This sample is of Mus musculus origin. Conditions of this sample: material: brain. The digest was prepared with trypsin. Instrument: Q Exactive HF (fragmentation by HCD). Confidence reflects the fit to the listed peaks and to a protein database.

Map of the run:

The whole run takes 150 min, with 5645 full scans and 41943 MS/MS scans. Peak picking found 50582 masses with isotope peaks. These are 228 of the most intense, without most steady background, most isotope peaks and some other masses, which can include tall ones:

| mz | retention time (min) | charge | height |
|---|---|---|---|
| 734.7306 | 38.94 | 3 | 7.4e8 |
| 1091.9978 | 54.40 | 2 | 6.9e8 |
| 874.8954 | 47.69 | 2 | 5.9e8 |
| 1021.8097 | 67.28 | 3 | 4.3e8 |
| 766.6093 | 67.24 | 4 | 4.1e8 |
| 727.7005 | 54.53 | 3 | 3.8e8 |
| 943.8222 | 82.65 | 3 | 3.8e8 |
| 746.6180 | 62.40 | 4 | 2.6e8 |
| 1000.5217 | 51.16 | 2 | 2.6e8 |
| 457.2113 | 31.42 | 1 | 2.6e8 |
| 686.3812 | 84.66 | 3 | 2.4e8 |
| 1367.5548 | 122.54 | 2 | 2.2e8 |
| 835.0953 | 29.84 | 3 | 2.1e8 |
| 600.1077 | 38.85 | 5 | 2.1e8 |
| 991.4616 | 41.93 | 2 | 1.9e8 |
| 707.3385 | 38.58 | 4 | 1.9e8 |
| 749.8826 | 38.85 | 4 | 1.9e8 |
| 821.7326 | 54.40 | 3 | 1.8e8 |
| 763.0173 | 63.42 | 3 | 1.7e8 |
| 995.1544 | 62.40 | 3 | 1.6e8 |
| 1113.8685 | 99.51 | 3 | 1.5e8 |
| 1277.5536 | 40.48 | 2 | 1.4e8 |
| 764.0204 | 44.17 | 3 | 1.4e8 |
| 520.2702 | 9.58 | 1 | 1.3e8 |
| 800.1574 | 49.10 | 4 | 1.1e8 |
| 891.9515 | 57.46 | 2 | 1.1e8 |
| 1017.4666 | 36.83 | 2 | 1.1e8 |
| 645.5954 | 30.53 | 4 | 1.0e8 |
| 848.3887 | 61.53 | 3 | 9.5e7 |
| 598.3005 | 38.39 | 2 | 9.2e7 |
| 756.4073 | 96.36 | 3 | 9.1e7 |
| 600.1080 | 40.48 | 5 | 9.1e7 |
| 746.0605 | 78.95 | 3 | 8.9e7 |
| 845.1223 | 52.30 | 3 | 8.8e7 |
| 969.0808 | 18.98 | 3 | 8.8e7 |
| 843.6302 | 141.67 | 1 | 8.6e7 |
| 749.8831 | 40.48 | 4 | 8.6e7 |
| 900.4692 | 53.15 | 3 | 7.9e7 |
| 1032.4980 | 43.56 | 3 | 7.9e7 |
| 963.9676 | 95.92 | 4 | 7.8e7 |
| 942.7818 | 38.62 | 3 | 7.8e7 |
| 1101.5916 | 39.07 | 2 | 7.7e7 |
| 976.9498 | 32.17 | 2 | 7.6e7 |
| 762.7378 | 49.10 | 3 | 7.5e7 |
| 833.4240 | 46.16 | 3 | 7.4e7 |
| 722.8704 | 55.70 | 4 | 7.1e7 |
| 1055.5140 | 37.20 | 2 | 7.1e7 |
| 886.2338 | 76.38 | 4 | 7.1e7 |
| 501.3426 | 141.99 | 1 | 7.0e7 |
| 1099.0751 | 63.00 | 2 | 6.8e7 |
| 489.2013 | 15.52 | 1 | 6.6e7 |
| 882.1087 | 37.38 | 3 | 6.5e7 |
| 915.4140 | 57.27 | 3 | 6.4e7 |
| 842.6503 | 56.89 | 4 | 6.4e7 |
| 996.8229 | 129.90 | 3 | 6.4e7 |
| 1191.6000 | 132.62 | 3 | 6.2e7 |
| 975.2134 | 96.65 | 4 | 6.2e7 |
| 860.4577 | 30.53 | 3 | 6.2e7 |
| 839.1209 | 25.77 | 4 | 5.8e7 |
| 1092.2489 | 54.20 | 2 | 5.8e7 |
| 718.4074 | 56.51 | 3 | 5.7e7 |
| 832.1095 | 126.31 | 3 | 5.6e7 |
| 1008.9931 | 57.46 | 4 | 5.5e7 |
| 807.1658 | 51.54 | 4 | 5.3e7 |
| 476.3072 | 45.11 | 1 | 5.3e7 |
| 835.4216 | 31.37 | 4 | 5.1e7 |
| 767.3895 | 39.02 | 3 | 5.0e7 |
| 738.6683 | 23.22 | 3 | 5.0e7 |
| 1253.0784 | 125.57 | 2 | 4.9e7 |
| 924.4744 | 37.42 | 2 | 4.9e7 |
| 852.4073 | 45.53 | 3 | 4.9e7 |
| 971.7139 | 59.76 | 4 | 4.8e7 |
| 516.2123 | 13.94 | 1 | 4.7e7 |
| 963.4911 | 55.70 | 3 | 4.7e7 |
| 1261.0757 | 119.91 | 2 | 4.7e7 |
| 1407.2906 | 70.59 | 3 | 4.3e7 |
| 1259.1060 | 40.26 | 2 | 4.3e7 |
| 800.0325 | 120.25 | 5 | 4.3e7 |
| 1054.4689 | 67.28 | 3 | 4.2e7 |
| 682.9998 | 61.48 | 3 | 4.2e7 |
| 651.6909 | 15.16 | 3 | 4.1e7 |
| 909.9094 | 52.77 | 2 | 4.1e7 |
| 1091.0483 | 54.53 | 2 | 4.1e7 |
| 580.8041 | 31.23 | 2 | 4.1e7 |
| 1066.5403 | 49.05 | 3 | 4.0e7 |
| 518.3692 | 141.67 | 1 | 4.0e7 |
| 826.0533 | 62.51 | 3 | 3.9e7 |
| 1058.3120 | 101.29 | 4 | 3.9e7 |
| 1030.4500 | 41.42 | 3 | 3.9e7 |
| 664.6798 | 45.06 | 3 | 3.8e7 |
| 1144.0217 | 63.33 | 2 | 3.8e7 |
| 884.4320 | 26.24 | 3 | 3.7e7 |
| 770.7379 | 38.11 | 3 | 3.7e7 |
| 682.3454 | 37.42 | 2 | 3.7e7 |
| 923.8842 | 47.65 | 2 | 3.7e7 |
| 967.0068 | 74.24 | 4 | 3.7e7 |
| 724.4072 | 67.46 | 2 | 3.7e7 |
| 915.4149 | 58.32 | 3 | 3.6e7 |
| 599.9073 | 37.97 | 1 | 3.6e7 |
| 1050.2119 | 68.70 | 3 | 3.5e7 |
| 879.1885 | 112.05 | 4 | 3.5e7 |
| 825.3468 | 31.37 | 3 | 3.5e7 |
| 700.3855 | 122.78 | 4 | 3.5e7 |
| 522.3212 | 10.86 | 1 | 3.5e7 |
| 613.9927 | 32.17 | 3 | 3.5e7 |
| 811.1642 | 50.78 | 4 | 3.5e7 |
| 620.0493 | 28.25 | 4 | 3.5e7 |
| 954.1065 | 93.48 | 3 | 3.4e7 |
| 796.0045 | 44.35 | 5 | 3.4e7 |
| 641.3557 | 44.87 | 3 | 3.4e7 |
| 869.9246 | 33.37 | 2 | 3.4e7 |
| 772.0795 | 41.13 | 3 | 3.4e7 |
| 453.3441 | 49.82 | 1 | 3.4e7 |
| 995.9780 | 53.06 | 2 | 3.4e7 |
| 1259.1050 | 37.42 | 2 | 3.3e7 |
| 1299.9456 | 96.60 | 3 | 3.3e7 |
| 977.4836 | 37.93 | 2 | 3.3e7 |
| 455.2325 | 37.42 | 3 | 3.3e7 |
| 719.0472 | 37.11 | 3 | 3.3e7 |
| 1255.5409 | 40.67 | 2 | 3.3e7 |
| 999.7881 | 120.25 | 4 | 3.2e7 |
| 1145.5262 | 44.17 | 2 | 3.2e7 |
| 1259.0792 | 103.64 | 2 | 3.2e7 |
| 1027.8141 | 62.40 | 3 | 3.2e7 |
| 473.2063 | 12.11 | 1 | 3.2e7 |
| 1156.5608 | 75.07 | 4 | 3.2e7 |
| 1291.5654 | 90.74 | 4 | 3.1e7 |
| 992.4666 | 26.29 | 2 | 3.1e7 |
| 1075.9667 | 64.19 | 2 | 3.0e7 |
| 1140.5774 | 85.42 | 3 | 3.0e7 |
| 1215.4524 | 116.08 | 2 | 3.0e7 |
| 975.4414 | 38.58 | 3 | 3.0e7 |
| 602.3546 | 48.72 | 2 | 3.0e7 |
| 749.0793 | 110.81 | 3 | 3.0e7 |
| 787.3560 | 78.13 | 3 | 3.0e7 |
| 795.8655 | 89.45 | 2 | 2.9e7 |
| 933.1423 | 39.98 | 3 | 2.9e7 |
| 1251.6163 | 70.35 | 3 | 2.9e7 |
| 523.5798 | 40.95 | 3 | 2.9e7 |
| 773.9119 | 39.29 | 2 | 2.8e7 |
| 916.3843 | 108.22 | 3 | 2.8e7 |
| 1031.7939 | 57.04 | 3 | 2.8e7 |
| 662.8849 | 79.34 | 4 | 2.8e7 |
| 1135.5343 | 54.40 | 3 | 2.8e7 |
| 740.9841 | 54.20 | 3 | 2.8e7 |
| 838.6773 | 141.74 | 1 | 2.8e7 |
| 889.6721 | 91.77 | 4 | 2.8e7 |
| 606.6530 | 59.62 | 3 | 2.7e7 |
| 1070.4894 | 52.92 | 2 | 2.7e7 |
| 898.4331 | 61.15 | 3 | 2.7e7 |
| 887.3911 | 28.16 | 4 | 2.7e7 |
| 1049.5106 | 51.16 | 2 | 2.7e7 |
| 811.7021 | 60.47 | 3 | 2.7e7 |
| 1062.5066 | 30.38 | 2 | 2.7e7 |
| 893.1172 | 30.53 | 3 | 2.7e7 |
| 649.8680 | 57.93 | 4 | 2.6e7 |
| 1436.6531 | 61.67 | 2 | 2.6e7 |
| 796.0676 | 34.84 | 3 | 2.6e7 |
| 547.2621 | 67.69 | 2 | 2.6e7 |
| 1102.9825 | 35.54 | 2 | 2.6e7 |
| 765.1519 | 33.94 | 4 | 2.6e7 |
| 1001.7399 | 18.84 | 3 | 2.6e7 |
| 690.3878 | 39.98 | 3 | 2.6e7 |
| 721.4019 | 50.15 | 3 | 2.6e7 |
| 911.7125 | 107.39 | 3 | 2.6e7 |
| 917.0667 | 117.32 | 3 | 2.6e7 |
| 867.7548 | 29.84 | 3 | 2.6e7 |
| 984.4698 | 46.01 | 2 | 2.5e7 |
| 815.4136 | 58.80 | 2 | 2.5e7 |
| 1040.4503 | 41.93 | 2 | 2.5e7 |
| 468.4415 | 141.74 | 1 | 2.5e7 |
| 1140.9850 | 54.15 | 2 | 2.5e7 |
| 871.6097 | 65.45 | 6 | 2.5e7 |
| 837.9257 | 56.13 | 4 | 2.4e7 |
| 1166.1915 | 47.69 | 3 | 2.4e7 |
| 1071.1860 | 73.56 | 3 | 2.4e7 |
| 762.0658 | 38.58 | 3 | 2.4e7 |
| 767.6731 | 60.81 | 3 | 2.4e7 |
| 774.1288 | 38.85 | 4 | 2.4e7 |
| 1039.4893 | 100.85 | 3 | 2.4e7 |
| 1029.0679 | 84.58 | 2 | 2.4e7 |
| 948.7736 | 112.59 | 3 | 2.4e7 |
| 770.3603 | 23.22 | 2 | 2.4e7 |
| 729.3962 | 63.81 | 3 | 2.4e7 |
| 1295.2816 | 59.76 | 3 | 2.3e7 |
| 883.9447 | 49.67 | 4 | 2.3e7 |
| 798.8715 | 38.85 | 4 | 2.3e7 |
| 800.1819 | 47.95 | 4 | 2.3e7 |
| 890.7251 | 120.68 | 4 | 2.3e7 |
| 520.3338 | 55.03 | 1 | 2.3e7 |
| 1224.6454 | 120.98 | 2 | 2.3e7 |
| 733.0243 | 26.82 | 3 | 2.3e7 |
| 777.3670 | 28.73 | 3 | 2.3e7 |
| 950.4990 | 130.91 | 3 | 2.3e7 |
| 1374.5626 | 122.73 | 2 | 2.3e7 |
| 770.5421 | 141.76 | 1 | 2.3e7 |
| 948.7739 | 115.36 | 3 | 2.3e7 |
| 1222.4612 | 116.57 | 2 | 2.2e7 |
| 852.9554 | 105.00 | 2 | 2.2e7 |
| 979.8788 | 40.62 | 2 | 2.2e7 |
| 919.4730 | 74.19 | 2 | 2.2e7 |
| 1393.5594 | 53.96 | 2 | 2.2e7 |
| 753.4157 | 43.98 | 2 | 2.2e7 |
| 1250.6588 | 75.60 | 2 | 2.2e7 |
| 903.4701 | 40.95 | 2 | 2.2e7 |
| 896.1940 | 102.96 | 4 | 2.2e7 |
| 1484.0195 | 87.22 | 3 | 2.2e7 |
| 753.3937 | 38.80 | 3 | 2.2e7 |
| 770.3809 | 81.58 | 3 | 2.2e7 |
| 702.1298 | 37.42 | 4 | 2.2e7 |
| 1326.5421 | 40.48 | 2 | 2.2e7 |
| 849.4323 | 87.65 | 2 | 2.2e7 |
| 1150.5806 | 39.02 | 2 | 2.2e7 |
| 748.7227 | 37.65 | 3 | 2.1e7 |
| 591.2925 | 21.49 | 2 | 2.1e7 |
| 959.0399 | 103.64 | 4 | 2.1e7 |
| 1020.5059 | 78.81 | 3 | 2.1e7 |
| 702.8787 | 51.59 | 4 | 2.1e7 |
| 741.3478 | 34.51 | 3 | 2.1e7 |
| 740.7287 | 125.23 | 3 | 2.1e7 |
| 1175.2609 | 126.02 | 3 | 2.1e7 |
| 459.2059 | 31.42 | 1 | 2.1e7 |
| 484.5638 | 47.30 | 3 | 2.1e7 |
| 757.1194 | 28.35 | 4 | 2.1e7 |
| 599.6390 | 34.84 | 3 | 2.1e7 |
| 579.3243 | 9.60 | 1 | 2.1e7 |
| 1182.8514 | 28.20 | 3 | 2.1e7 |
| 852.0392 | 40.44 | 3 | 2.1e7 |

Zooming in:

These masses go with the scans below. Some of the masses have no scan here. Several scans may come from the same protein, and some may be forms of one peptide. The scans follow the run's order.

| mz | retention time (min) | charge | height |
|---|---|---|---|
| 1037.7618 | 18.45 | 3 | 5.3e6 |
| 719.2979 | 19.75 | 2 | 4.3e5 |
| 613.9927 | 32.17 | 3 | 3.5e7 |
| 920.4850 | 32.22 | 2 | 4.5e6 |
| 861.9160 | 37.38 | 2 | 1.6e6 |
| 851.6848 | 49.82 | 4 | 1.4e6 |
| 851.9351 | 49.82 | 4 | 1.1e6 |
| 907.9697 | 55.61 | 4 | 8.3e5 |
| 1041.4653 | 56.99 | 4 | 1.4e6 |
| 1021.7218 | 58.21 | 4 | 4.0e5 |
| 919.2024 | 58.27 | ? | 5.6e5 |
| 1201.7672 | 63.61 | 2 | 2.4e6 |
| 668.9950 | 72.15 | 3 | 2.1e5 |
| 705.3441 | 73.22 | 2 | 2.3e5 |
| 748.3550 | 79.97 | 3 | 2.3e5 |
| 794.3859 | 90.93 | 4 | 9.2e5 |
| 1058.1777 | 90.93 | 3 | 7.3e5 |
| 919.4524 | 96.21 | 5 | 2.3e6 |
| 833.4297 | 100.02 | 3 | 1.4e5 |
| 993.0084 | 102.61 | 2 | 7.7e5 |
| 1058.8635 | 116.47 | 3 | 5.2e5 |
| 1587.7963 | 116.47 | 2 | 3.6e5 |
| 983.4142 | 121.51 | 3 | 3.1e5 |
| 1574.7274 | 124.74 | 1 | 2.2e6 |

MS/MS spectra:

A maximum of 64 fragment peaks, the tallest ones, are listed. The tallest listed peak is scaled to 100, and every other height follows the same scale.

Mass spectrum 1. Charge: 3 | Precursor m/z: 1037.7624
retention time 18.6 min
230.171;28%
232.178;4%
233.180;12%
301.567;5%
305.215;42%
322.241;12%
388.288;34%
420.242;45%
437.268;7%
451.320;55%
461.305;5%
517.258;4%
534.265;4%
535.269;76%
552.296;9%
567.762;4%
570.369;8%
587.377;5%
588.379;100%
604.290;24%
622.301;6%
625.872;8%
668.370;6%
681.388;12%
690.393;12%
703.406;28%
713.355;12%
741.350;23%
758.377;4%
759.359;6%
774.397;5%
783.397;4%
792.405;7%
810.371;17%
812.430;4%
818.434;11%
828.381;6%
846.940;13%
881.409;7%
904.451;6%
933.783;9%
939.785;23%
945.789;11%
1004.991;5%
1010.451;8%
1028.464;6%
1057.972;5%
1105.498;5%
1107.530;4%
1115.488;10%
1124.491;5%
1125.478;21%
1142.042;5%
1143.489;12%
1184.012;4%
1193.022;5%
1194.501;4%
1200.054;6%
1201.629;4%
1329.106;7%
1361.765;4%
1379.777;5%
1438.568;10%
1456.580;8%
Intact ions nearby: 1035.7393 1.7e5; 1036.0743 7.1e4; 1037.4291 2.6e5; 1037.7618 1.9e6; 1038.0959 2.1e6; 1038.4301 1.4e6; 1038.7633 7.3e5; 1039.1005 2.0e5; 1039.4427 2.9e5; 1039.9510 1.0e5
Labelled peaks: none
What it could be: no confident match

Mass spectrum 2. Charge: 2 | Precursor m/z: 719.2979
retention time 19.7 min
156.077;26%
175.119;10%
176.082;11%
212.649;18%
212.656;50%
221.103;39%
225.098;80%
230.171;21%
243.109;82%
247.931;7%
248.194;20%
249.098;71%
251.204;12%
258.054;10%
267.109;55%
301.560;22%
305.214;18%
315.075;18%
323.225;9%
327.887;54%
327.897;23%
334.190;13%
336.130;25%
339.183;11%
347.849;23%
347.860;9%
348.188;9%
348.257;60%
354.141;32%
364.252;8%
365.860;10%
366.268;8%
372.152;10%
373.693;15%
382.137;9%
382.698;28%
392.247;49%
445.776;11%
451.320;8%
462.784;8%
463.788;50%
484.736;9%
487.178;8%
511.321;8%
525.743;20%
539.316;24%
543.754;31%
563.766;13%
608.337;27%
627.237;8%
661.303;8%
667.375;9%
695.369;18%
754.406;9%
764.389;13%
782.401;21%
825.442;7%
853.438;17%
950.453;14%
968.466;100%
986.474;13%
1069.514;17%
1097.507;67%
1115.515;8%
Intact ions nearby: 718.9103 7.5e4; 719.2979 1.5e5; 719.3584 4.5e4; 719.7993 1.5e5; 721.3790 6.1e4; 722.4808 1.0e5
Labelled peaks:
m/z 243.109: y2 +HS
m/z 372.152: y3 +E
m/z 487.178: y4 +D
m/z 392.247: b1 +(tmtpro)-S
m/z 539.316: b2 +F
m/z 225.098: y2-H2O
m/z 354.141: y3-H2O
m/z 627.237: y6-H2O
m/z 608.337: b3-H3PO4
m/z 695.369: b4-H3PO4
m/z 782.401: b5-H3PO4
m/z 853.438: b6-H3PO4
m/z 968.466: b7-H3PO4
m/z 1097.507: b8-H3PO4
m/z 364.252: a1
m/z 511.321: a2
m/z 382.137: int DEH
m/z 305.214: cleaved tag
What it could be:
1. (tmtpro)-SFS(ph)SSADEHS (0.75)
2. (tmtpro)-SFSS(ph)SADEHS (0.15)
3. (tmtpro)-SFSSS(ph)ADEHS (0.10)
The site of the modification is ambiguous.

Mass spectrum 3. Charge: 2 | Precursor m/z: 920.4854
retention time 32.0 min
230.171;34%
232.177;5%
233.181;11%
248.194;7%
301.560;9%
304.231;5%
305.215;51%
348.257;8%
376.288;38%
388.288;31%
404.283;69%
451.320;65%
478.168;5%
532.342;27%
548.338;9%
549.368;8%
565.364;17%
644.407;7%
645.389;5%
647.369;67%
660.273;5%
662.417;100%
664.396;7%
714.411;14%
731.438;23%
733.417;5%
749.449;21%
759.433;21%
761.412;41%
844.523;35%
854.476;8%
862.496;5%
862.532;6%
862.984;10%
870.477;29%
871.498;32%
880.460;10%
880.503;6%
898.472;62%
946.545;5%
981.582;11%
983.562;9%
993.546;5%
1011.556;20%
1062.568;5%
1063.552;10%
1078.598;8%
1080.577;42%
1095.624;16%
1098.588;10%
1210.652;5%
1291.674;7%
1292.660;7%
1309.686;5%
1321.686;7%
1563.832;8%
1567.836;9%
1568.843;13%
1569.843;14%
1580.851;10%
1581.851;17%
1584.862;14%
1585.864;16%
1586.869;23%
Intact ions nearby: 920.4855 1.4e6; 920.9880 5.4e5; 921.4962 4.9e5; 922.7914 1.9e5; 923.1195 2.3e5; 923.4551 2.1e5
Labelled peaks:
m/z 451.320: y1 +K(tmtpro)
m/z 565.364: y2 +N
m/z 662.417: y3 +P
m/z 404.283: b1 +(tmtpro)-V
m/z 532.342: b2 +Q
m/z 647.369: b3 +D
m/z 761.412: b4 +N
m/z 898.472: b5 +H
m/z 1011.556: b6 +L
m/z 548.338: y2-NH3
m/z 644.407: y3-H2O
m/z 645.389: y3-NH3
m/z 731.438: y4-H3PO4
m/z 844.523: y5-H3PO4
m/z 981.582: y6-H3PO4
m/z 1095.624: y7-H3PO4
m/z 1210.652: y8-H3PO4
m/z 880.460: b5-H2O
m/z 993.546: b6-H2O
m/z 1080.577: b7-H3PO4
m/z 1291.674: b9-H3PO4
m/z 376.288: a1
m/z 733.417: a4
m/z 870.477: a5
m/z 983.562: a6
m/z 871.498: precursor-H3PO4++
m/z 305.215: cleaved tag
What it could be:
1. (tmtpro)-VQDNHLS(ph)PNK(tmtpro) (0.99)

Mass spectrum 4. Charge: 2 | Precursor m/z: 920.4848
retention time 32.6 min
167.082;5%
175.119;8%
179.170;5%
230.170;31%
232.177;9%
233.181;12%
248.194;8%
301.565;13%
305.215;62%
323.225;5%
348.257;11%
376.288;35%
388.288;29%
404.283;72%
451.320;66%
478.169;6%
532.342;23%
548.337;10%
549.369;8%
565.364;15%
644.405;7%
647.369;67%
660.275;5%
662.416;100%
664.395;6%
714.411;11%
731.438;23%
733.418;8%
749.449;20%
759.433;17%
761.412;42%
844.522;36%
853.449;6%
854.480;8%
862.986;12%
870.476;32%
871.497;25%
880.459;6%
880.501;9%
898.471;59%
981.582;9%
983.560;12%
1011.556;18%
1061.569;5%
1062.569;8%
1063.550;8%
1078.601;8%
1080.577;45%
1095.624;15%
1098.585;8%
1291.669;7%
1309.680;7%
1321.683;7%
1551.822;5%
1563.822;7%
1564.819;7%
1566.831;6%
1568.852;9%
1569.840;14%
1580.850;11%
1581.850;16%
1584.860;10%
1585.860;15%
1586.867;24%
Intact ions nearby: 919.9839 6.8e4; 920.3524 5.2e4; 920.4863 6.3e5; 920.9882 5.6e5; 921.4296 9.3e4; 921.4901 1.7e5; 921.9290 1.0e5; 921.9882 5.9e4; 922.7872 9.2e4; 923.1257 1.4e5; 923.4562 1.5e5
The same precursor as scan 3. The peaks in common include that scan's b2, b3, b4, b5, b6, y1, y2 and y3.
Labelled peaks:
m/z 451.320: y1 +K(tmtpro)
m/z 565.364: y2 +N
m/z 662.416: y3 +P
m/z 404.283: b1 +(tmtpro)-V
m/z 532.342: b2 +Q
m/z 647.369: b3 +D
m/z 761.412: b4 +N
m/z 898.471: b5 +H
m/z 1011.556: b6 +L
m/z 548.337: y2-NH3
m/z 644.405: y3-H2O
m/z 731.438: y4-H3PO4
m/z 844.522: y5-H3PO4
m/z 981.582: y6-H3PO4
m/z 1095.624: y7-H3PO4
m/z 880.459: b5-H2O
m/z 1080.577: b7-H3PO4
m/z 1291.669: b9-H3PO4
m/z 376.288: a1
m/z 733.418: a4
m/z 870.476: a5
m/z 983.560: a6
m/z 871.497: precursor-H3PO4++
m/z 305.215: cleaved tag
What it could be:
1. (tmtpro)-VQDNHLS(ph)PNK(tmtpro) (0.99)

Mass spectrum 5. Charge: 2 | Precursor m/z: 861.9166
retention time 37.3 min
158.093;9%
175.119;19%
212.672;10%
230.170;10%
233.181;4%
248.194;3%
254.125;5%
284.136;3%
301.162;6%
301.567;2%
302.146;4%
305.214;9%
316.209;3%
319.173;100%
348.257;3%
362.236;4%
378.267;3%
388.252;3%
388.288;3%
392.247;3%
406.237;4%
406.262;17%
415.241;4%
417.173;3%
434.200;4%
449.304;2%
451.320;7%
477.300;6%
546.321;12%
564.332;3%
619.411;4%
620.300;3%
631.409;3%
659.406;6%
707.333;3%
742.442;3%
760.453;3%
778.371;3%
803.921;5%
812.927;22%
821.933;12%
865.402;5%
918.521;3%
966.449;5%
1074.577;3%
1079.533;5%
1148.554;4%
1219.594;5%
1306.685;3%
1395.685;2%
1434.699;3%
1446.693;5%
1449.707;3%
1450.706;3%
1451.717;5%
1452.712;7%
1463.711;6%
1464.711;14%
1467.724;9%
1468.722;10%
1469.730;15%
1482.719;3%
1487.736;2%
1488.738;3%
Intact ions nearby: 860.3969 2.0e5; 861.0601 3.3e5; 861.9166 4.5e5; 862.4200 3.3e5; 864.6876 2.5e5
Labelled peaks:
m/z 175.119: y1 +R
m/z 319.173: y3 +GS
m/z 434.200: y4 +D
m/z 620.300: y6 +SV
m/z 707.333: y7 +S
m/z 778.371: y8 +A
m/z 865.402: y9 +S
m/z 966.449: y10 +T
m/z 1079.533: y11 +L
m/z 406.262: b1 +(tmtpro)-T
m/z 477.300: b2 +A
m/z 158.093: y1-NH3
m/z 301.162: y3-H2O
m/z 302.146: y3-NH3
m/z 417.173: y4-NH3
m/z 1148.554: y12-H3PO4
m/z 1219.594: y13-H3PO4
m/z 546.321: b3-H3PO4
m/z 659.406: b4-H3PO4
m/z 760.453: b5-H3PO4
m/z 918.521: b7-H3PO4
m/z 1306.685: b11-H3PO4
m/z 378.267: a1
m/z 449.304: a2
m/z 812.927: precursor-H3PO4++
m/z 305.214: cleaved tag
What it could be:
1. (tmtpro)-TAS(ph)LTSASSVDGSR (0.99)

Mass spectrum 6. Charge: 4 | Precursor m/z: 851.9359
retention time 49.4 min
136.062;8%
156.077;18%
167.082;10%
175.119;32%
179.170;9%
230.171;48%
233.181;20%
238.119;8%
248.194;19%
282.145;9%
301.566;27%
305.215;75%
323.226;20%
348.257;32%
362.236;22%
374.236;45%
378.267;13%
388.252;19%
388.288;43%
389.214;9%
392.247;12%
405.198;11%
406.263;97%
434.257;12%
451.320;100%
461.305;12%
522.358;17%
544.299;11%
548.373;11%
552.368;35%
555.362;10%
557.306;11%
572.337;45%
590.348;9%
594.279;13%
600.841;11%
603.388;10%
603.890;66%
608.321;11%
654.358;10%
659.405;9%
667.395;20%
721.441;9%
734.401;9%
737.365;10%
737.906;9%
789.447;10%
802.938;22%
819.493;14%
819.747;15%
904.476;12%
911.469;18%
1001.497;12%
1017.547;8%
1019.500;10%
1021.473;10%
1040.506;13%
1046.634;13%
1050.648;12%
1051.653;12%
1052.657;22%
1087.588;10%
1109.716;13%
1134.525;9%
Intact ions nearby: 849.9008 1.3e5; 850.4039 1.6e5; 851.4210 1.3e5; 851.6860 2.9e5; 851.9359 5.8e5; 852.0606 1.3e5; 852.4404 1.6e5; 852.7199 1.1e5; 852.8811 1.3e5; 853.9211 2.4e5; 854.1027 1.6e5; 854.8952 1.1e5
Labelled peaks:
m/z 451.320: y1 +K(tmtpro)
m/z 1109.716: y4 +PEK(tmtpro)
m/z 555.362: y4++
m/z 603.890: y5++ +P
m/z 406.263: b1 +(tmtpro)-T
m/z 572.337: b3-H3PO4
m/z 737.906: b8-H3PO4++
m/z 378.267: a1
m/z 659.405: int PK(tmtpro)E
m/z 305.215: cleaved tag
What it could be:
1. (tmtpro)-TPS(ph)PK(tmtpro)EEDEEAES(ph)PPEK(tmtpro)K(tmtpro) as its M+1 isotope (0.90)

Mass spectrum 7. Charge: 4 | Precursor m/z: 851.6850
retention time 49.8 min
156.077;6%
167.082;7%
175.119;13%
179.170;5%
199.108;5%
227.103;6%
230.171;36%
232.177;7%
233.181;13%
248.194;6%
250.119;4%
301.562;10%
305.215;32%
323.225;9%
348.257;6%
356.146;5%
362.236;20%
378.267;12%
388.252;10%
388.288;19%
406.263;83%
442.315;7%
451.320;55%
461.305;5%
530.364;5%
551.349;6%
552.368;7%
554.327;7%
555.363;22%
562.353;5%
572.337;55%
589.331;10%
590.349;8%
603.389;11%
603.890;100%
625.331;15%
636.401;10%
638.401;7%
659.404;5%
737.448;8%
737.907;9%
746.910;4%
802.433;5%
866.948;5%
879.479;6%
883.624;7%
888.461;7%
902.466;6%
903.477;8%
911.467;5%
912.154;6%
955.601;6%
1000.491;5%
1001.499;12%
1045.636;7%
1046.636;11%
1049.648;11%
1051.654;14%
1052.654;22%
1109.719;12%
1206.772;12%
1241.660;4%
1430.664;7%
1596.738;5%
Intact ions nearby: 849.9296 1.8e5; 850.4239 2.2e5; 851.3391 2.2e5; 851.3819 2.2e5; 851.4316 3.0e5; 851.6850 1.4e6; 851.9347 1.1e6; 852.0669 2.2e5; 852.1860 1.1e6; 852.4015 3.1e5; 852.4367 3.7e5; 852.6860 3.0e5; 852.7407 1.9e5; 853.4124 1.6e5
Labelled peaks:
m/z 451.320: y1 +K(tmtpro)
m/z 883.624: y2 +K(tmtpro)
m/z 442.315: y2++
m/z 1109.719: y4 +PE
m/z 555.363: y4++
m/z 1206.772: y5 +P
m/z 603.890: y5++
m/z 406.263: b1 +(tmtpro)-T
m/z 638.401: y6-H3PO4++
m/z 572.337: b3-H3PO4
m/z 551.349: b5-H3PO4++
m/z 737.907: b8-H3PO4++
m/z 802.433: b9-H3PO4++
m/z 866.948: b10-H3PO4++
m/z 902.466: b11-H3PO4++
m/z 378.267: a1
m/z 199.108: int PE-CO
m/z 227.103: int PE
m/z 530.364: int PK(tmtpro)
m/z 562.353: int K(tmtpro)E
m/z 659.404: int PK(tmtpro)E
m/z 903.477: int PK(tmtpro)EED
m/z 305.215: cleaved tag
What it could be:
1. (tmtpro)-TPS(ph)PK(tmtpro)EEDEEAES(ph)PPEK(tmtpro)K(tmtpro) (0.98)

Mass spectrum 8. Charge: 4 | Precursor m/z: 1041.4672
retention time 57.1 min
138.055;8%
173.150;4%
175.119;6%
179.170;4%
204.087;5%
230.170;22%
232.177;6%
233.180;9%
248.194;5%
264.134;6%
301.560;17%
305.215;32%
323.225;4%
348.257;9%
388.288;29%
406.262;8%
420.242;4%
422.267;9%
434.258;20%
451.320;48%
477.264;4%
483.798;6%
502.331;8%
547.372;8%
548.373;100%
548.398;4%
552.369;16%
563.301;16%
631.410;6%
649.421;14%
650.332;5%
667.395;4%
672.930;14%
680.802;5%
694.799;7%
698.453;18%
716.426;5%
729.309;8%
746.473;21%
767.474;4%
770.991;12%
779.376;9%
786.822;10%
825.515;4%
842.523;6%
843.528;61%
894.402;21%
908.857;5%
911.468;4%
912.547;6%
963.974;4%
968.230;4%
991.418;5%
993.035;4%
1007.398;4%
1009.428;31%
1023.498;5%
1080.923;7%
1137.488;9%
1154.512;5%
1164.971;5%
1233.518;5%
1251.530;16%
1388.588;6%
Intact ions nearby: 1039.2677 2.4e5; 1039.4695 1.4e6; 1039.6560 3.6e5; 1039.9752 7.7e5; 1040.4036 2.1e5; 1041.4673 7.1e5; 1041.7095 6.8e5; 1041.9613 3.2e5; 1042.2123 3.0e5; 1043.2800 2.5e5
Labelled peaks:
m/z 451.320: y1 +K(tmtpro)
m/z 548.373: y2 +P
m/z 649.421: y3 +T
m/z 746.473: y4 +P
m/z 843.528: y5 +P
m/z 422.267: y5++
m/z 434.258: b1 +(tmtpro)-E
m/z 563.301: b2 +E
m/z 650.332: b3 +S
m/z 779.376: b4 +E
m/z 894.402: b5 +D
m/z 1009.428: b6 +D
m/z 1137.488: b7 +Q
m/z 1251.530: b8 +N
m/z 1388.588: b9 +H
m/z 694.799: b9++
m/z 631.410: y3-H2O
m/z 825.515: y5-H2O
m/z 912.547: y6-H3PO4
m/z 672.930: y7-H3PO4++
m/z 770.991: y9-H3PO4++
m/z 991.418: b6-H2O
m/z 1233.518: b8-H2O
m/z 729.309: b10-H3PO4++
m/z 786.822: b11-H3PO4++
m/z 908.857: b13-H3PO4++
m/z 1080.923: b16-H3PO4++
m/z 406.262: a1
m/z 305.215: cleaved tag
What it could be:
1. (tmtpro)-EESEDDQNHS(ph)DEDNTEVS(ph)PVK(tmtpro)S(ph)PPTPK(tmtpro) (0.95)

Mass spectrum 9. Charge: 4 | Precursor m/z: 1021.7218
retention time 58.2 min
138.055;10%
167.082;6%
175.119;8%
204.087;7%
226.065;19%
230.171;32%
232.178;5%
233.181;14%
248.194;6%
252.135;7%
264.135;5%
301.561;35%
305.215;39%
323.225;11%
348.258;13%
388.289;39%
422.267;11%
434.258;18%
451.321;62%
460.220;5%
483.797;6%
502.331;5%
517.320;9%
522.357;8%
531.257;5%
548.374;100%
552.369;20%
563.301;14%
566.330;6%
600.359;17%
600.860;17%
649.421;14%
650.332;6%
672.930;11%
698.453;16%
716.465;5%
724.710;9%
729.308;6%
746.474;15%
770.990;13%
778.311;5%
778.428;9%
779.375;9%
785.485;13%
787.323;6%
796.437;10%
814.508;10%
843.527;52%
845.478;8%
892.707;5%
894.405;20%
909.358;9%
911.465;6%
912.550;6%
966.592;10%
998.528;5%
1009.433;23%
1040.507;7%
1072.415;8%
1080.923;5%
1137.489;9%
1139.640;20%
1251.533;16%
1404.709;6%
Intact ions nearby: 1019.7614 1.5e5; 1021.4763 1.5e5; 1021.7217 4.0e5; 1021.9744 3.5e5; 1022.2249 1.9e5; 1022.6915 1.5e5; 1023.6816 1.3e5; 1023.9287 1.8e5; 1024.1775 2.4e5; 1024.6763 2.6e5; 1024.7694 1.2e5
Labelled peaks:
m/z 451.321: y1 +K(tmtpro)
m/z 548.374: y2 +P
m/z 649.421: y3 +T
m/z 746.474: y4 +P
m/z 843.527: y5 +P
m/z 422.267: y5++
m/z 434.258: b1 +(tmtpro)-E
m/z 563.301: b2 +E
m/z 650.332: b3 +S
m/z 779.375: b4 +E
m/z 894.405: b5 +D
m/z 1009.433: b6 +D
m/z 1137.489: b7 +Q
m/z 1251.533: b8 +N
m/z 912.550: y6-H3PO4
m/z 672.930: y7-H3PO4++
m/z 770.990: y9-H3PO4++
m/z 814.508: y10-H3PO4++
m/z 729.308: b10-H3PO4++
m/z 1080.923: b16-H3PO4++
m/z 716.465: int SPVK(tmtpro)
m/z 305.215: cleaved tag
What it could be:
1. (tmtpro)-EESEDDQNHS(ph)DEDNTEVSPVK(tmtpro)S(ph)PPTPK(tmtpro) as its M+1 isotope (0.80)
2. (tmtpro)-EESEDDQNHSDEDNT(ph)EVSPVK(tmtpro)S(ph)PPTPK(tmtpro) as its M+1 isotope (0.15)
The site of the modification is ambiguous.

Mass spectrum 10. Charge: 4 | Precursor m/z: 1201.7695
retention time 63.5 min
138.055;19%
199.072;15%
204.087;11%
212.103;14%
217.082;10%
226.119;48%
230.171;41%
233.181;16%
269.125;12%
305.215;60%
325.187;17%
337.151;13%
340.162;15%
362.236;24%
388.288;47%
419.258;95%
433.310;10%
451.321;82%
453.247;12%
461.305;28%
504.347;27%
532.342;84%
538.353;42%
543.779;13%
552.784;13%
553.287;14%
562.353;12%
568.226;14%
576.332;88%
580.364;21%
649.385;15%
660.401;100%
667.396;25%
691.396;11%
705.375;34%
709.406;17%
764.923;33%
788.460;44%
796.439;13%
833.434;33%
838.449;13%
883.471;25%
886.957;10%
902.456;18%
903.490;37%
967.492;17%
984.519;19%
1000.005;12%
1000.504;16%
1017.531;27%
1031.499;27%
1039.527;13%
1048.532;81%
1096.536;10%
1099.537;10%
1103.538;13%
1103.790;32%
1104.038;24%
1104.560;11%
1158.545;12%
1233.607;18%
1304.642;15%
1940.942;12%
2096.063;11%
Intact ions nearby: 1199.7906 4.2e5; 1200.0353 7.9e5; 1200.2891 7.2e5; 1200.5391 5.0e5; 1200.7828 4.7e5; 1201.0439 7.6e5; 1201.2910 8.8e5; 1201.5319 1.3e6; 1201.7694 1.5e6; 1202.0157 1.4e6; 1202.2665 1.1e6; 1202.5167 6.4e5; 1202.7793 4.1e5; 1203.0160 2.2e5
Labelled peaks:
m/z 451.321: y1 +K(tmtpro)
m/z 667.396: y3 +TD
m/z 1039.527: y6 +EDQ
m/z 362.236: b1 +(tmtpro)-G
m/z 532.342: b3 +AV
m/z 433.310: y1-H2O
m/z 649.385: y3-H2O
m/z 504.347: a3
m/z 305.215: cleaved tag
What it could be:
1. (tmtpro)-GAVLGLQDGGDS(ph)NVASEADSEPM(ox)EEPSGEEQPT(ph)EDQTDK(tmtpro) as its M+1 isotope (0.10)
2. (tmtpro)-GAVLGLQDGGDS(ph)NVAS(ph)EADSEPM(ox)EEPSGEEQPTEDQTDK(tmtpro) as its M+1 isotope (0.05)
3. (tmtpro)-GAVLGLQDGGDS(ph)NVASEADS(ph)EPM(ox)EEPSGEEQPTEDQTDK(tmtpro) as its M+1 isotope (0.05)
4. (tmtpro)-GAVLGLQDGGDS(ph)NVASEADSEPM(ox)EEPS(ph)GEEQPTEDQTDK(tmtpro) as its M+1 isotope (0.05)
The site of the modification is ambiguous.

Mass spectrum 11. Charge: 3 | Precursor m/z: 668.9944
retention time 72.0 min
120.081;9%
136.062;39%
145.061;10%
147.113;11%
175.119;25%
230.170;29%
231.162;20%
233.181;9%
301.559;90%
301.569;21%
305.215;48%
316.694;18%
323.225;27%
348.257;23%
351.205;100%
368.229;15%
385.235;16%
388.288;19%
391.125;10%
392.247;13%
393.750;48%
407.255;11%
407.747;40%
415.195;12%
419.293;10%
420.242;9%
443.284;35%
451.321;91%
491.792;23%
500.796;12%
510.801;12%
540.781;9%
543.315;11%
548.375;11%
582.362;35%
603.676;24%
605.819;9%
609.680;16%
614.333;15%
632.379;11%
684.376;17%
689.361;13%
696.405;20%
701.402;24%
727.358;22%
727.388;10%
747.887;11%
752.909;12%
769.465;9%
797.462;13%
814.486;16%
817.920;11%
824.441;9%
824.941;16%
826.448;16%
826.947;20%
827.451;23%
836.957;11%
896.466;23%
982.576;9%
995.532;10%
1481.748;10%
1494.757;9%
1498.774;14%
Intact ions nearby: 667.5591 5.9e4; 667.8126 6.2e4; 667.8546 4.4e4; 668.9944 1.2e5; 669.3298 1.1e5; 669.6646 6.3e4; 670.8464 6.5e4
Labelled peaks:
m/z 451.321: y1 +K(tmtpro)
m/z 582.362: y2 +M
m/z 696.405: y3 +N
m/z 827.451: y4 +M
m/z 231.162: b1++ +(tmtpro)-R
m/z 632.379: b3 +NG
m/z 316.694: b3++
m/z 896.466: y5-H3PO4
m/z 995.532: y6-H3PO4
m/z 701.402: b4-H3PO4
m/z 351.205: b4-H3PO4++
m/z 814.486: b5-H3PO4
m/z 407.747: b5-H3PO4++
m/z 540.781: b7-H3PO4++
m/z 305.215: cleaved tag
What it could be:
1. (tmtpro)-RNGS(ph)IVS(ph)MNMK(tmtpro) (0.99)

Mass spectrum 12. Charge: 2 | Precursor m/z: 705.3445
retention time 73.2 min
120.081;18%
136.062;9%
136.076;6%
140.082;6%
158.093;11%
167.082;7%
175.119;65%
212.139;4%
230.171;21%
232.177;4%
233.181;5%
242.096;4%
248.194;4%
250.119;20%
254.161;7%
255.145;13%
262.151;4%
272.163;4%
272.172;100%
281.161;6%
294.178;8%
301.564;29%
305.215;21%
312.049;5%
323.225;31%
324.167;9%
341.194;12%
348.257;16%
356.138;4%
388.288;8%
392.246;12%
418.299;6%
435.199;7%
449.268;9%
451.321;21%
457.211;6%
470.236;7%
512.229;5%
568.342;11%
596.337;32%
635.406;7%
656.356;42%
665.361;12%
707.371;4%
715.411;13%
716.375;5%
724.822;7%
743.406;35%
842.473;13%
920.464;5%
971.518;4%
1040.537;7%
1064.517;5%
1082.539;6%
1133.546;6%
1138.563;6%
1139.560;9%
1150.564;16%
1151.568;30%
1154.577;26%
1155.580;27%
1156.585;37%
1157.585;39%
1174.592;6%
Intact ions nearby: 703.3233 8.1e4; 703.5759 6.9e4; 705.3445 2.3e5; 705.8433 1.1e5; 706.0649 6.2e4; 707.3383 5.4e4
Labelled peaks:
m/z 175.119: y1 +R
m/z 272.172: y2 +P
m/z 392.246: b1 +(tmtpro)-S
m/z 449.268: b2 +G
m/z 596.337: b3 +F
m/z 743.406: b4 +F
m/z 842.473: b5 +V
m/z 971.518: b6 +E
m/z 158.093: y1-NH3
m/z 254.161: y2-H2O
m/z 255.145: y2-NH3
m/z 341.194: y3-H3PO4
m/z 470.236: y4-H3PO4
m/z 716.375: y6-H3PO4
m/z 920.464: y8-H3PO4
m/z 1040.537: b7-H3PO4
m/z 568.342: a3
m/z 715.411: a4
m/z 656.356: precursor-H3PO4++
m/z 120.081: immonium F
m/z 305.215: cleaved tag
What it could be:
1. (tmtpro)-SGFFVES(ph)PR (0.99)

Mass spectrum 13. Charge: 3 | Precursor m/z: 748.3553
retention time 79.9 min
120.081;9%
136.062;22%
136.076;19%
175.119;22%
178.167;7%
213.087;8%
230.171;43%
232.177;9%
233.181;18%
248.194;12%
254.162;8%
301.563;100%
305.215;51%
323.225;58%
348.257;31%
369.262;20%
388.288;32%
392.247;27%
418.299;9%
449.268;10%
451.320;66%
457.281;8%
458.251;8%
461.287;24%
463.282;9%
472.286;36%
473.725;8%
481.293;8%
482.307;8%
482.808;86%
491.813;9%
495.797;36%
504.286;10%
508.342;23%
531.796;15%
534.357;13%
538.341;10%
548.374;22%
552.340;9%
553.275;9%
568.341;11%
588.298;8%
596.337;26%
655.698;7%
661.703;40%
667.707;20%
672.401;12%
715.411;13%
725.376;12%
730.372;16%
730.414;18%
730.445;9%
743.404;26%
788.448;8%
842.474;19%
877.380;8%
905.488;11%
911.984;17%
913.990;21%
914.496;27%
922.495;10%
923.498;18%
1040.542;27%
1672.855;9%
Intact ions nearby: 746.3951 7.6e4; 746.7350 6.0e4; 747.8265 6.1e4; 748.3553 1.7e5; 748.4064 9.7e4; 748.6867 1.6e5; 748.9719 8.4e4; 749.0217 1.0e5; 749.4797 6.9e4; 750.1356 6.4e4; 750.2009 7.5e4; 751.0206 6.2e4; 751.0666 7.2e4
Compared with scan 12, the neutral mass is about 833.37 Da heavier. The peaks in common include scan 12's b1, b2, b3, b4 and b5.
Labelled peaks:
m/z 451.320: y1 +K(tmtpro)
m/z 553.275: y6++
m/z 392.247: b1 +(tmtpro)-S
m/z 449.268: b2 +G
m/z 596.337: b3 +F
m/z 743.404: b4 +F
m/z 842.474: b5 +V
m/z 534.357: y2-CH4SO
m/z 504.286: y6-H3PO4++
m/z 1040.542: b7-H3PO4
m/z 568.341: a3
m/z 715.411: a4
m/z 120.081: immonium F
m/z 305.215: cleaved tag
What it could be:
1. (tmtpro)-SGFFVES(ph)PRS(ph)SM(ox)K(tmtpro) (0.65)
2. (tmtpro)-SGFFVES(ph)PRSS(ph)M(ox)K(tmtpro) (0.35)
The site of the modification is ambiguous.

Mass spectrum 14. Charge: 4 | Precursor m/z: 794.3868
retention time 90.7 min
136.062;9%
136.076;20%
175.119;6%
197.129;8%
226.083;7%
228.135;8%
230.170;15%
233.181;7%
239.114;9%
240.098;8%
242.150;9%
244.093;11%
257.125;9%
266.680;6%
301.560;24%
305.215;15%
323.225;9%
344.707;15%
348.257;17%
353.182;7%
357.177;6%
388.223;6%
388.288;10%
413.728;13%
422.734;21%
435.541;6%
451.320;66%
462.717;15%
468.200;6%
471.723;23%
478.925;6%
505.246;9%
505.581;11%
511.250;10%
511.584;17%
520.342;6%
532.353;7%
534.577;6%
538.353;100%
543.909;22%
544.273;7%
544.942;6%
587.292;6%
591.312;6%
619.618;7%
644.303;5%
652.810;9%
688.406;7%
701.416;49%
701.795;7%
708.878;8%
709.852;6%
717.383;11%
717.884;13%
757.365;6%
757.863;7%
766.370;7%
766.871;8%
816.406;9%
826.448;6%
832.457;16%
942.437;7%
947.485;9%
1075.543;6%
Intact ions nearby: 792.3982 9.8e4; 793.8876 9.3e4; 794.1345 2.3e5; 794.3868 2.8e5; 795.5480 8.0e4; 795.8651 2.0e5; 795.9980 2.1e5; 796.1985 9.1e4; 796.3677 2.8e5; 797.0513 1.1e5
Labelled peaks:
m/z 451.320: y1 +K(tmtpro)
m/z 538.353: y2 +S
m/z 701.416: y3 +Y
m/z 832.457: y4 +M
m/z 947.485: y5 +D
m/z 1075.543: y6 +Q
m/z 532.353: b2 +(tmtpro)-AR
m/z 266.680: b2++
m/z 701.795: b9++
m/z 468.200: b9+++
m/z 543.909: b11+++ +LN
m/z 619.618: b13+++ +VQ
m/z 520.342: y2-H2O
m/z 688.406: b4-H3PO4
m/z 344.707: b4-H3PO4++
m/z 388.223: b5-H3PO4++
m/z 942.437: b6-H3PO4
m/z 471.723: b6-H3PO4++
m/z 652.810: b9-H3PO4++
m/z 766.370: b11-H3PO4++
m/z 348.257: a1
m/z 228.135: int LN
m/z 242.150: int QL
m/z 244.093: int QD
m/z 257.125: int QQ
m/z 357.177: int LQD
m/z 136.076: immonium Y
m/z 305.215: cleaved tag
m/z 766.871: b11-H3PO4++ iso1
What it could be:
1. (tmtpro)-ARSS(ph)SS(ph)PQHLNVQQLQDMYSK(tmtpro) as its M+2 isotope (0.65)
2. (tmtpro)-ARS(ph)SSS(ph)PQHLNVQQLQDMYSK(tmtpro) as its M+2 isotope (0.25)
The site of the modification is ambiguous.

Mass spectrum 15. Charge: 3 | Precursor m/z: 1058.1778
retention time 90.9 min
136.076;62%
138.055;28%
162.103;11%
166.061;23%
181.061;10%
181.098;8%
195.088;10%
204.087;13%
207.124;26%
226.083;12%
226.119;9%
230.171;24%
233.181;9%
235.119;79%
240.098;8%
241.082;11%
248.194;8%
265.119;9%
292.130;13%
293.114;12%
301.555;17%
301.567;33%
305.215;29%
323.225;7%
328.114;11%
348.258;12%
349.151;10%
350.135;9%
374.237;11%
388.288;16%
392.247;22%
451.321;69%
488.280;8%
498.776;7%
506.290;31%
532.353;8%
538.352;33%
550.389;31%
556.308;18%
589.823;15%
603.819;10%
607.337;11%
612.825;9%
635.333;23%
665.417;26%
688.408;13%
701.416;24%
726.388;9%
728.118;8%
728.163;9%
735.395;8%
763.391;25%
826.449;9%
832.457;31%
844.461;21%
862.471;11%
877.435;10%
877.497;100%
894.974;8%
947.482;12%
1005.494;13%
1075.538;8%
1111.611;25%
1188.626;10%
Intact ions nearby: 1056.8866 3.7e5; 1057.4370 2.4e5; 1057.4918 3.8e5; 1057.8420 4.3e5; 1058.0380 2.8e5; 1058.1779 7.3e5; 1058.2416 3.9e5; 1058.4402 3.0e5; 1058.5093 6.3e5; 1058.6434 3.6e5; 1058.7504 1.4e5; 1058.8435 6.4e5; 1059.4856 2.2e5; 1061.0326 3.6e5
Labelled peaks:
m/z 451.321: y1 +K(tmtpro)
m/z 538.352: y2 +S
m/z 701.416: y3 +Y
m/z 832.457: y4 +M
m/z 947.482: y5 +D
m/z 1075.538: y6 +Q
m/z 1188.626: y7 +L
m/z 532.353: b2 +(tmtpro)-AR
m/z 688.408: b4-H2O
m/z 348.258: a1
m/z 136.076: immonium Y
m/z 305.215: cleaved tag
What it could be:
1. (tmtpro)-ARSSS(ph)S(ph)PQHLNVQQLQDMYSK(tmtpro) (0.30)
2. (tmtpro)-ARSS(ph)SS(ph)PQHLNVQQLQDMYSK(tmtpro) (0.25)
3. (tmtpro)-ARS(ph)SSS(ph)PQHLNVQQLQDMYSK(tmtpro) (0.15)
4. (tmtpro)-ARSS(ph)S(ph)SPQHLNVQQLQDMYSK(tmtpro) (0.10)
The site of the modification is ambiguous.

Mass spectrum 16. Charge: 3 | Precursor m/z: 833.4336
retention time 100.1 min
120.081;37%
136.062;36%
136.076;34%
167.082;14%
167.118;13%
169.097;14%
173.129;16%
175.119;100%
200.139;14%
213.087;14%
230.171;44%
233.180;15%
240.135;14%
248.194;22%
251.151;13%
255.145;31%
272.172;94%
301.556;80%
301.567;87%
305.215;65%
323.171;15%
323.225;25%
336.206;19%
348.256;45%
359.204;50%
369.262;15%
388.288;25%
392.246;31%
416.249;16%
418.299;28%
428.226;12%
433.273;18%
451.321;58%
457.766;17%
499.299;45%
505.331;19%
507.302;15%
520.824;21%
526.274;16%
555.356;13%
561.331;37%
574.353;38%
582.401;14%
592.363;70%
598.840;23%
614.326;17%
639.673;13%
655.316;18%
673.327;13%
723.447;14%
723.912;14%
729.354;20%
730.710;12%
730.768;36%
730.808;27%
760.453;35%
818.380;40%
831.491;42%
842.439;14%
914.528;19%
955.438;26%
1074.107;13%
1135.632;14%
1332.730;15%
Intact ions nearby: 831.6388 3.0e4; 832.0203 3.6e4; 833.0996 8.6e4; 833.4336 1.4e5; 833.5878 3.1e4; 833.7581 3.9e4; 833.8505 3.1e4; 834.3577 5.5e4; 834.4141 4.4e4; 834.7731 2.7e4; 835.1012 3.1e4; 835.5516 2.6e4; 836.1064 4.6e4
Labelled peaks:
m/z 175.119: y1 +R
m/z 359.204: y3 +PS
m/z 369.262: b1++ +(tmtpro)-K(tmtpro)
m/z 1332.730: b6
m/z 428.226: y4-H3PO4
m/z 673.327: y7-H3PO4
m/z 520.824: b4-H3PO4++
m/z 120.081: immonium F
m/z 305.215: cleaved tag
What it could be:
1. (tmtpro)-K(tmtpro)FSS(ph)PPPLAIGTSS(ph)PSR as its M+1 isotope (0.65)
2. (tmtpro)-K(tmtpro)FS(ph)SPPPLAIGTSS(ph)PSR as its M+1 isotope (0.05)
The site of the modification is ambiguous.

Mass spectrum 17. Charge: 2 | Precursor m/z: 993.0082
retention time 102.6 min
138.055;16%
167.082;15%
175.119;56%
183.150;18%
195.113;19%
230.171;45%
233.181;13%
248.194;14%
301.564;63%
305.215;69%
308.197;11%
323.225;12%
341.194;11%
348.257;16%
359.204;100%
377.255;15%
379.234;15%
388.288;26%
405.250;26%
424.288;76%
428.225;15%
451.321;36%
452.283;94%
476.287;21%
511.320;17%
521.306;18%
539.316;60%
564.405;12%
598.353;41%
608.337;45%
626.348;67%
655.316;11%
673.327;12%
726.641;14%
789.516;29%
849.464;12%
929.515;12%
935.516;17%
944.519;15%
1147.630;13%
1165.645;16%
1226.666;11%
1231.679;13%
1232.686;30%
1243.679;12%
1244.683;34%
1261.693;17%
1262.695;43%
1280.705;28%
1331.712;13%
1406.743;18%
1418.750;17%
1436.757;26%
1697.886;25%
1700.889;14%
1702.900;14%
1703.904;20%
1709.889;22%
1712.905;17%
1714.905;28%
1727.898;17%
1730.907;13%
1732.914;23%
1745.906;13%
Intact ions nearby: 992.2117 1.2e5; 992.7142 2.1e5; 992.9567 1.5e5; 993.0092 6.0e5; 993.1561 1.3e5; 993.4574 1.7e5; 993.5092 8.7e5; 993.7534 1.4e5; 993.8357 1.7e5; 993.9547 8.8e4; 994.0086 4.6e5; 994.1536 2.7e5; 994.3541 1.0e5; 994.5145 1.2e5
Labelled peaks:
m/z 175.119: y1 +R
m/z 359.204: y3 +PS
m/z 452.283: b1 +(tmtpro)-F
m/z 539.316: b2 +S
m/z 626.348: b3 +S
m/z 341.194: y3-H2O
m/z 428.225: y4-H3PO4
m/z 673.327: y7-H3PO4
m/z 1261.693: y13-H3PO4
m/z 521.306: b2-H2O
m/z 608.337: b3-H2O
m/z 424.288: a1
m/z 511.320: a2
m/z 598.353: a3
m/z 308.197: int PPL
m/z 379.234: int PPLA
m/z 405.250: int PPPL
m/z 476.287: int PPPLA
m/z 305.215: cleaved tag
What it could be:
1. (tmtpro)-FSSPPPLAIGTSS(ph)PSR (0.85)

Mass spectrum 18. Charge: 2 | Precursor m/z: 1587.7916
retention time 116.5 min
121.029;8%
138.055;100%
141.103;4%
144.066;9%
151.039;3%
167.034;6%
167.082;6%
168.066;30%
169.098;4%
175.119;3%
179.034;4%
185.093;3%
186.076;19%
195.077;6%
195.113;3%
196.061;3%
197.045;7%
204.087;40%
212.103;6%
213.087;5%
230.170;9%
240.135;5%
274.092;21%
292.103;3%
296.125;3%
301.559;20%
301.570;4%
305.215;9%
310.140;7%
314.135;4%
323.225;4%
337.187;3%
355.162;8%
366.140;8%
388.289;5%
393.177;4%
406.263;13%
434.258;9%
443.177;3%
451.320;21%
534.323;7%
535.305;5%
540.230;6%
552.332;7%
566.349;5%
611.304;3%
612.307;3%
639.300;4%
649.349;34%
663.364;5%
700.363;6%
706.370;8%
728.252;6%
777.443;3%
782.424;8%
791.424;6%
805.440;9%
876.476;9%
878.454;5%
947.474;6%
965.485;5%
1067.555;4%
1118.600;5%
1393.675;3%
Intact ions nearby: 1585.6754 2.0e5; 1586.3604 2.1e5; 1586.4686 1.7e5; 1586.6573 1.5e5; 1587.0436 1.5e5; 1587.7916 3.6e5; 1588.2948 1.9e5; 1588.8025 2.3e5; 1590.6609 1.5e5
Labelled peaks:
m/z 451.320: y1 +K(tmtpro)
m/z 566.349: y2 +D
m/z 782.424: y4 +SE
m/z 1067.555: y7 +GLD
m/z 406.263: b1 +(tmtpro)-T
m/z 534.323: b2 +Q
m/z 649.349: b3 +D
m/z 706.370: b4 +G
m/z 805.440: b5 +V
m/z 876.476: b6 +A
m/z 1118.600: b8 +LE
m/z 1393.675: y10-H3PO4
m/z 777.443: a5
m/z 305.215: cleaved tag
What it could be:
1. (tmtpro)-TQDGVALEIQPLNS(ph)QEGLDSEDK(tmtpro) (0.99)

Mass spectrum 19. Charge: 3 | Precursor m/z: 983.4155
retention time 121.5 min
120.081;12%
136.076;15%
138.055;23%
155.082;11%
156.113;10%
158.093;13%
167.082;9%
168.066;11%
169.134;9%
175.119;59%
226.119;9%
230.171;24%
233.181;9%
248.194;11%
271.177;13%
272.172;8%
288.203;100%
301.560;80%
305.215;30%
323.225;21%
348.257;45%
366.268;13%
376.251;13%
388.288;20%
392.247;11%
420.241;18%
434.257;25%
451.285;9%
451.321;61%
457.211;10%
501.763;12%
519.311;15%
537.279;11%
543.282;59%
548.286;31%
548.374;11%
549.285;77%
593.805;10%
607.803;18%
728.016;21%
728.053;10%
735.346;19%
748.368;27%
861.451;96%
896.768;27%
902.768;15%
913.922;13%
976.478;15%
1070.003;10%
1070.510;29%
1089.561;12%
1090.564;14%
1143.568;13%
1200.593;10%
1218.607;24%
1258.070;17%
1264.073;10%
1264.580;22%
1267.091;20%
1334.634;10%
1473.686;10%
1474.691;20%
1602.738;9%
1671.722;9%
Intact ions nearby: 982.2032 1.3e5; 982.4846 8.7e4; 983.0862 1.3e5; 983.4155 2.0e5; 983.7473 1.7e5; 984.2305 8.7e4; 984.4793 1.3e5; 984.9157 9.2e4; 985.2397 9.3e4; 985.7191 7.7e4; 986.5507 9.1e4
Labelled peaks:
m/z 175.119: y1 +R
m/z 288.203: y2 +L
m/z 548.286: y4 +ME
m/z 748.368: y6 +AE
m/z 861.451: y7 +L
m/z 976.478: y8 +D
m/z 1089.561: y9 +I
m/z 1218.607: y10 +E
m/z 434.257: b1 +(tmtpro)-E
m/z 549.285: b2 +D
m/z 158.093: y1-NH3
m/z 271.177: y2-NH3
m/z 1200.593: y10-H2O
m/z 1473.686: y13-CH4SO
m/z 1602.738: y14-CH4SO
m/z 501.763: b6-H3PO4++
m/z 305.215: cleaved tag
m/z 1090.564: y9 iso1
m/z 1474.691: y13-CH4SO iso1
What it could be:
1. (tmtpro)-EDIS(ph)RDT(ph)EGM(ox)DEIDLAEMELR as its M+1 isotope (0.99)

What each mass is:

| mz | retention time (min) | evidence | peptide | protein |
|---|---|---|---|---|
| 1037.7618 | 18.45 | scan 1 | unlabelled | - |
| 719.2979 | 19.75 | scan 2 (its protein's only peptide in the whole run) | (tmtpro)-SFS(ph)SSADEHS (site uncertain) | Sgtb (rests on one peptide) |
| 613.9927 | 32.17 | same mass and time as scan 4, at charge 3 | (tmtpro)-VQDNHLS(ph)PNK(tmtpro) | Kcnb1 |
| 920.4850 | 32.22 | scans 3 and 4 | (tmtpro)-VQDNHLS(ph)PNK(tmtpro) | Kcnb1 |
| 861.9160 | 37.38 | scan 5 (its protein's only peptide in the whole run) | (tmtpro)-TAS(ph)LTSASSVDGSR | Ndrg4 (rests on one peptide) |
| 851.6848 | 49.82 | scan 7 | (tmtpro)-TPS(ph)PK(tmtpro)EEDEEAES(ph)PPEK(tmtpro)K(tmtpro) | Nucks1 |
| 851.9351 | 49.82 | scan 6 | (tmtpro)-TPS(ph)PK(tmtpro)EEDEEAES(ph)PPEK(tmtpro)K(tmtpro) as its M+1 isotope | Nucks1 |
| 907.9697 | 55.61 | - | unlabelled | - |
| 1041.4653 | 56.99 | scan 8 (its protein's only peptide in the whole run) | (tmtpro)-EESEDDQNHS(ph)DEDNTEVS(ph)PVK(tmtpro)S(ph)PPTPK(tmtpro) | Rasgrf1 (rests on one peptide) |
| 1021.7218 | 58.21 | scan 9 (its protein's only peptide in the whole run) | (tmtpro)-EESEDDQNHS(ph)DEDNTEVSPVK(tmtpro)S(ph)PPTPK(tmtpro) as its M+1 isotope (site uncertain) | Rasgrf1 (rests on one peptide) |
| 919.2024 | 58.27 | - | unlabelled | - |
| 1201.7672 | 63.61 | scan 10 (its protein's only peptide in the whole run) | (tmtpro)-GAVLGLQDGGDS(ph)NVASEADSEPM(ox)EEPSGEEQPT(ph)EDQTDK(tmtpro) as its M+1 isotope (only a guess) | Ssh3, if the peptide is right (rests on one peptide) |
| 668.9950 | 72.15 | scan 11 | (tmtpro)-RNGS(ph)IVS(ph)MNMK(tmtpro) | Kcnb1 |
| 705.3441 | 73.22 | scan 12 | (tmtpro)-SGFFVES(ph)PR | Kcnb1 |
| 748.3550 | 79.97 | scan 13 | (tmtpro)-SGFFVES(ph)PRS(ph)SM(ox)K(tmtpro) (site uncertain) | Kcnb1 |
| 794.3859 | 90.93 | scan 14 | (tmtpro)-ARSS(ph)SS(ph)PQHLNVQQLQDMYSK(tmtpro) as its M+2 isotope (site uncertain) | Kcnb1 |
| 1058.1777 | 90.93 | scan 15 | (tmtpro)-ARSSS(ph)S(ph)PQHLNVQQLQDMYSK(tmtpro) (only a guess) | Kcnb1, if the peptide is right |
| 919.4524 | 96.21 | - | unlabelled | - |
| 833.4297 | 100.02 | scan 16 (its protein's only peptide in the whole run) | (tmtpro)-K(tmtpro)FSS(ph)PPPLAIGTSS(ph)PSR as its M+1 isotope (uncertain) | Rasgrf1, if the peptide is right (rests on one peptide) |
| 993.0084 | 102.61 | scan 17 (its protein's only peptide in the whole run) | (tmtpro)-FSSPPPLAIGTSS(ph)PSR | Rasgrf1 (rests on one peptide) |
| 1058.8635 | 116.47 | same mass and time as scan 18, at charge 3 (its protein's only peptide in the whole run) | (tmtpro)-TQDGVALEIQPLNS(ph)QEGLDSEDK(tmtpro) | Atp2b4 (rests on one peptide) |
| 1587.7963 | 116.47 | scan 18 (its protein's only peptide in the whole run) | (tmtpro)-TQDGVALEIQPLNS(ph)QEGLDSEDK(tmtpro) | Atp2b4 (rests on one peptide) |
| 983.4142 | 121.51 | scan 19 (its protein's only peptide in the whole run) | (tmtpro)-EDIS(ph)RDT(ph)EGM(ox)DEIDLAEMELR as its M+1 isotope | Atp2b4 (rests on one peptide) |
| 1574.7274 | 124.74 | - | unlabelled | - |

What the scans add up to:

- Scans 3, 4, 11, 12, 13 and 14: 5 peptides of Potassium voltage-gated channel subfamily B member 1 (Kcnb1, Q03717). These scans cover residues 441-451, 478-487, 515-535 and 649-661 of its 857 residues. Scan 15 may belong here too.
- Scans 8, 9 and 17: 2 peptides of Ras-specific guanine nucleotide-releasing factor 1 (Rasgrf1, P27671). These scans cover residues 725-740 and 828-854 of its 1262 residues. Scan 16 may belong here too.
- Scans 18 and 19: 2 peptides of Plasma membrane calcium-transporting ATPase 4 (Atp2b4, Q6Q477). These scans cover residues 316-338 and 1068-1088 of its 1205 residues.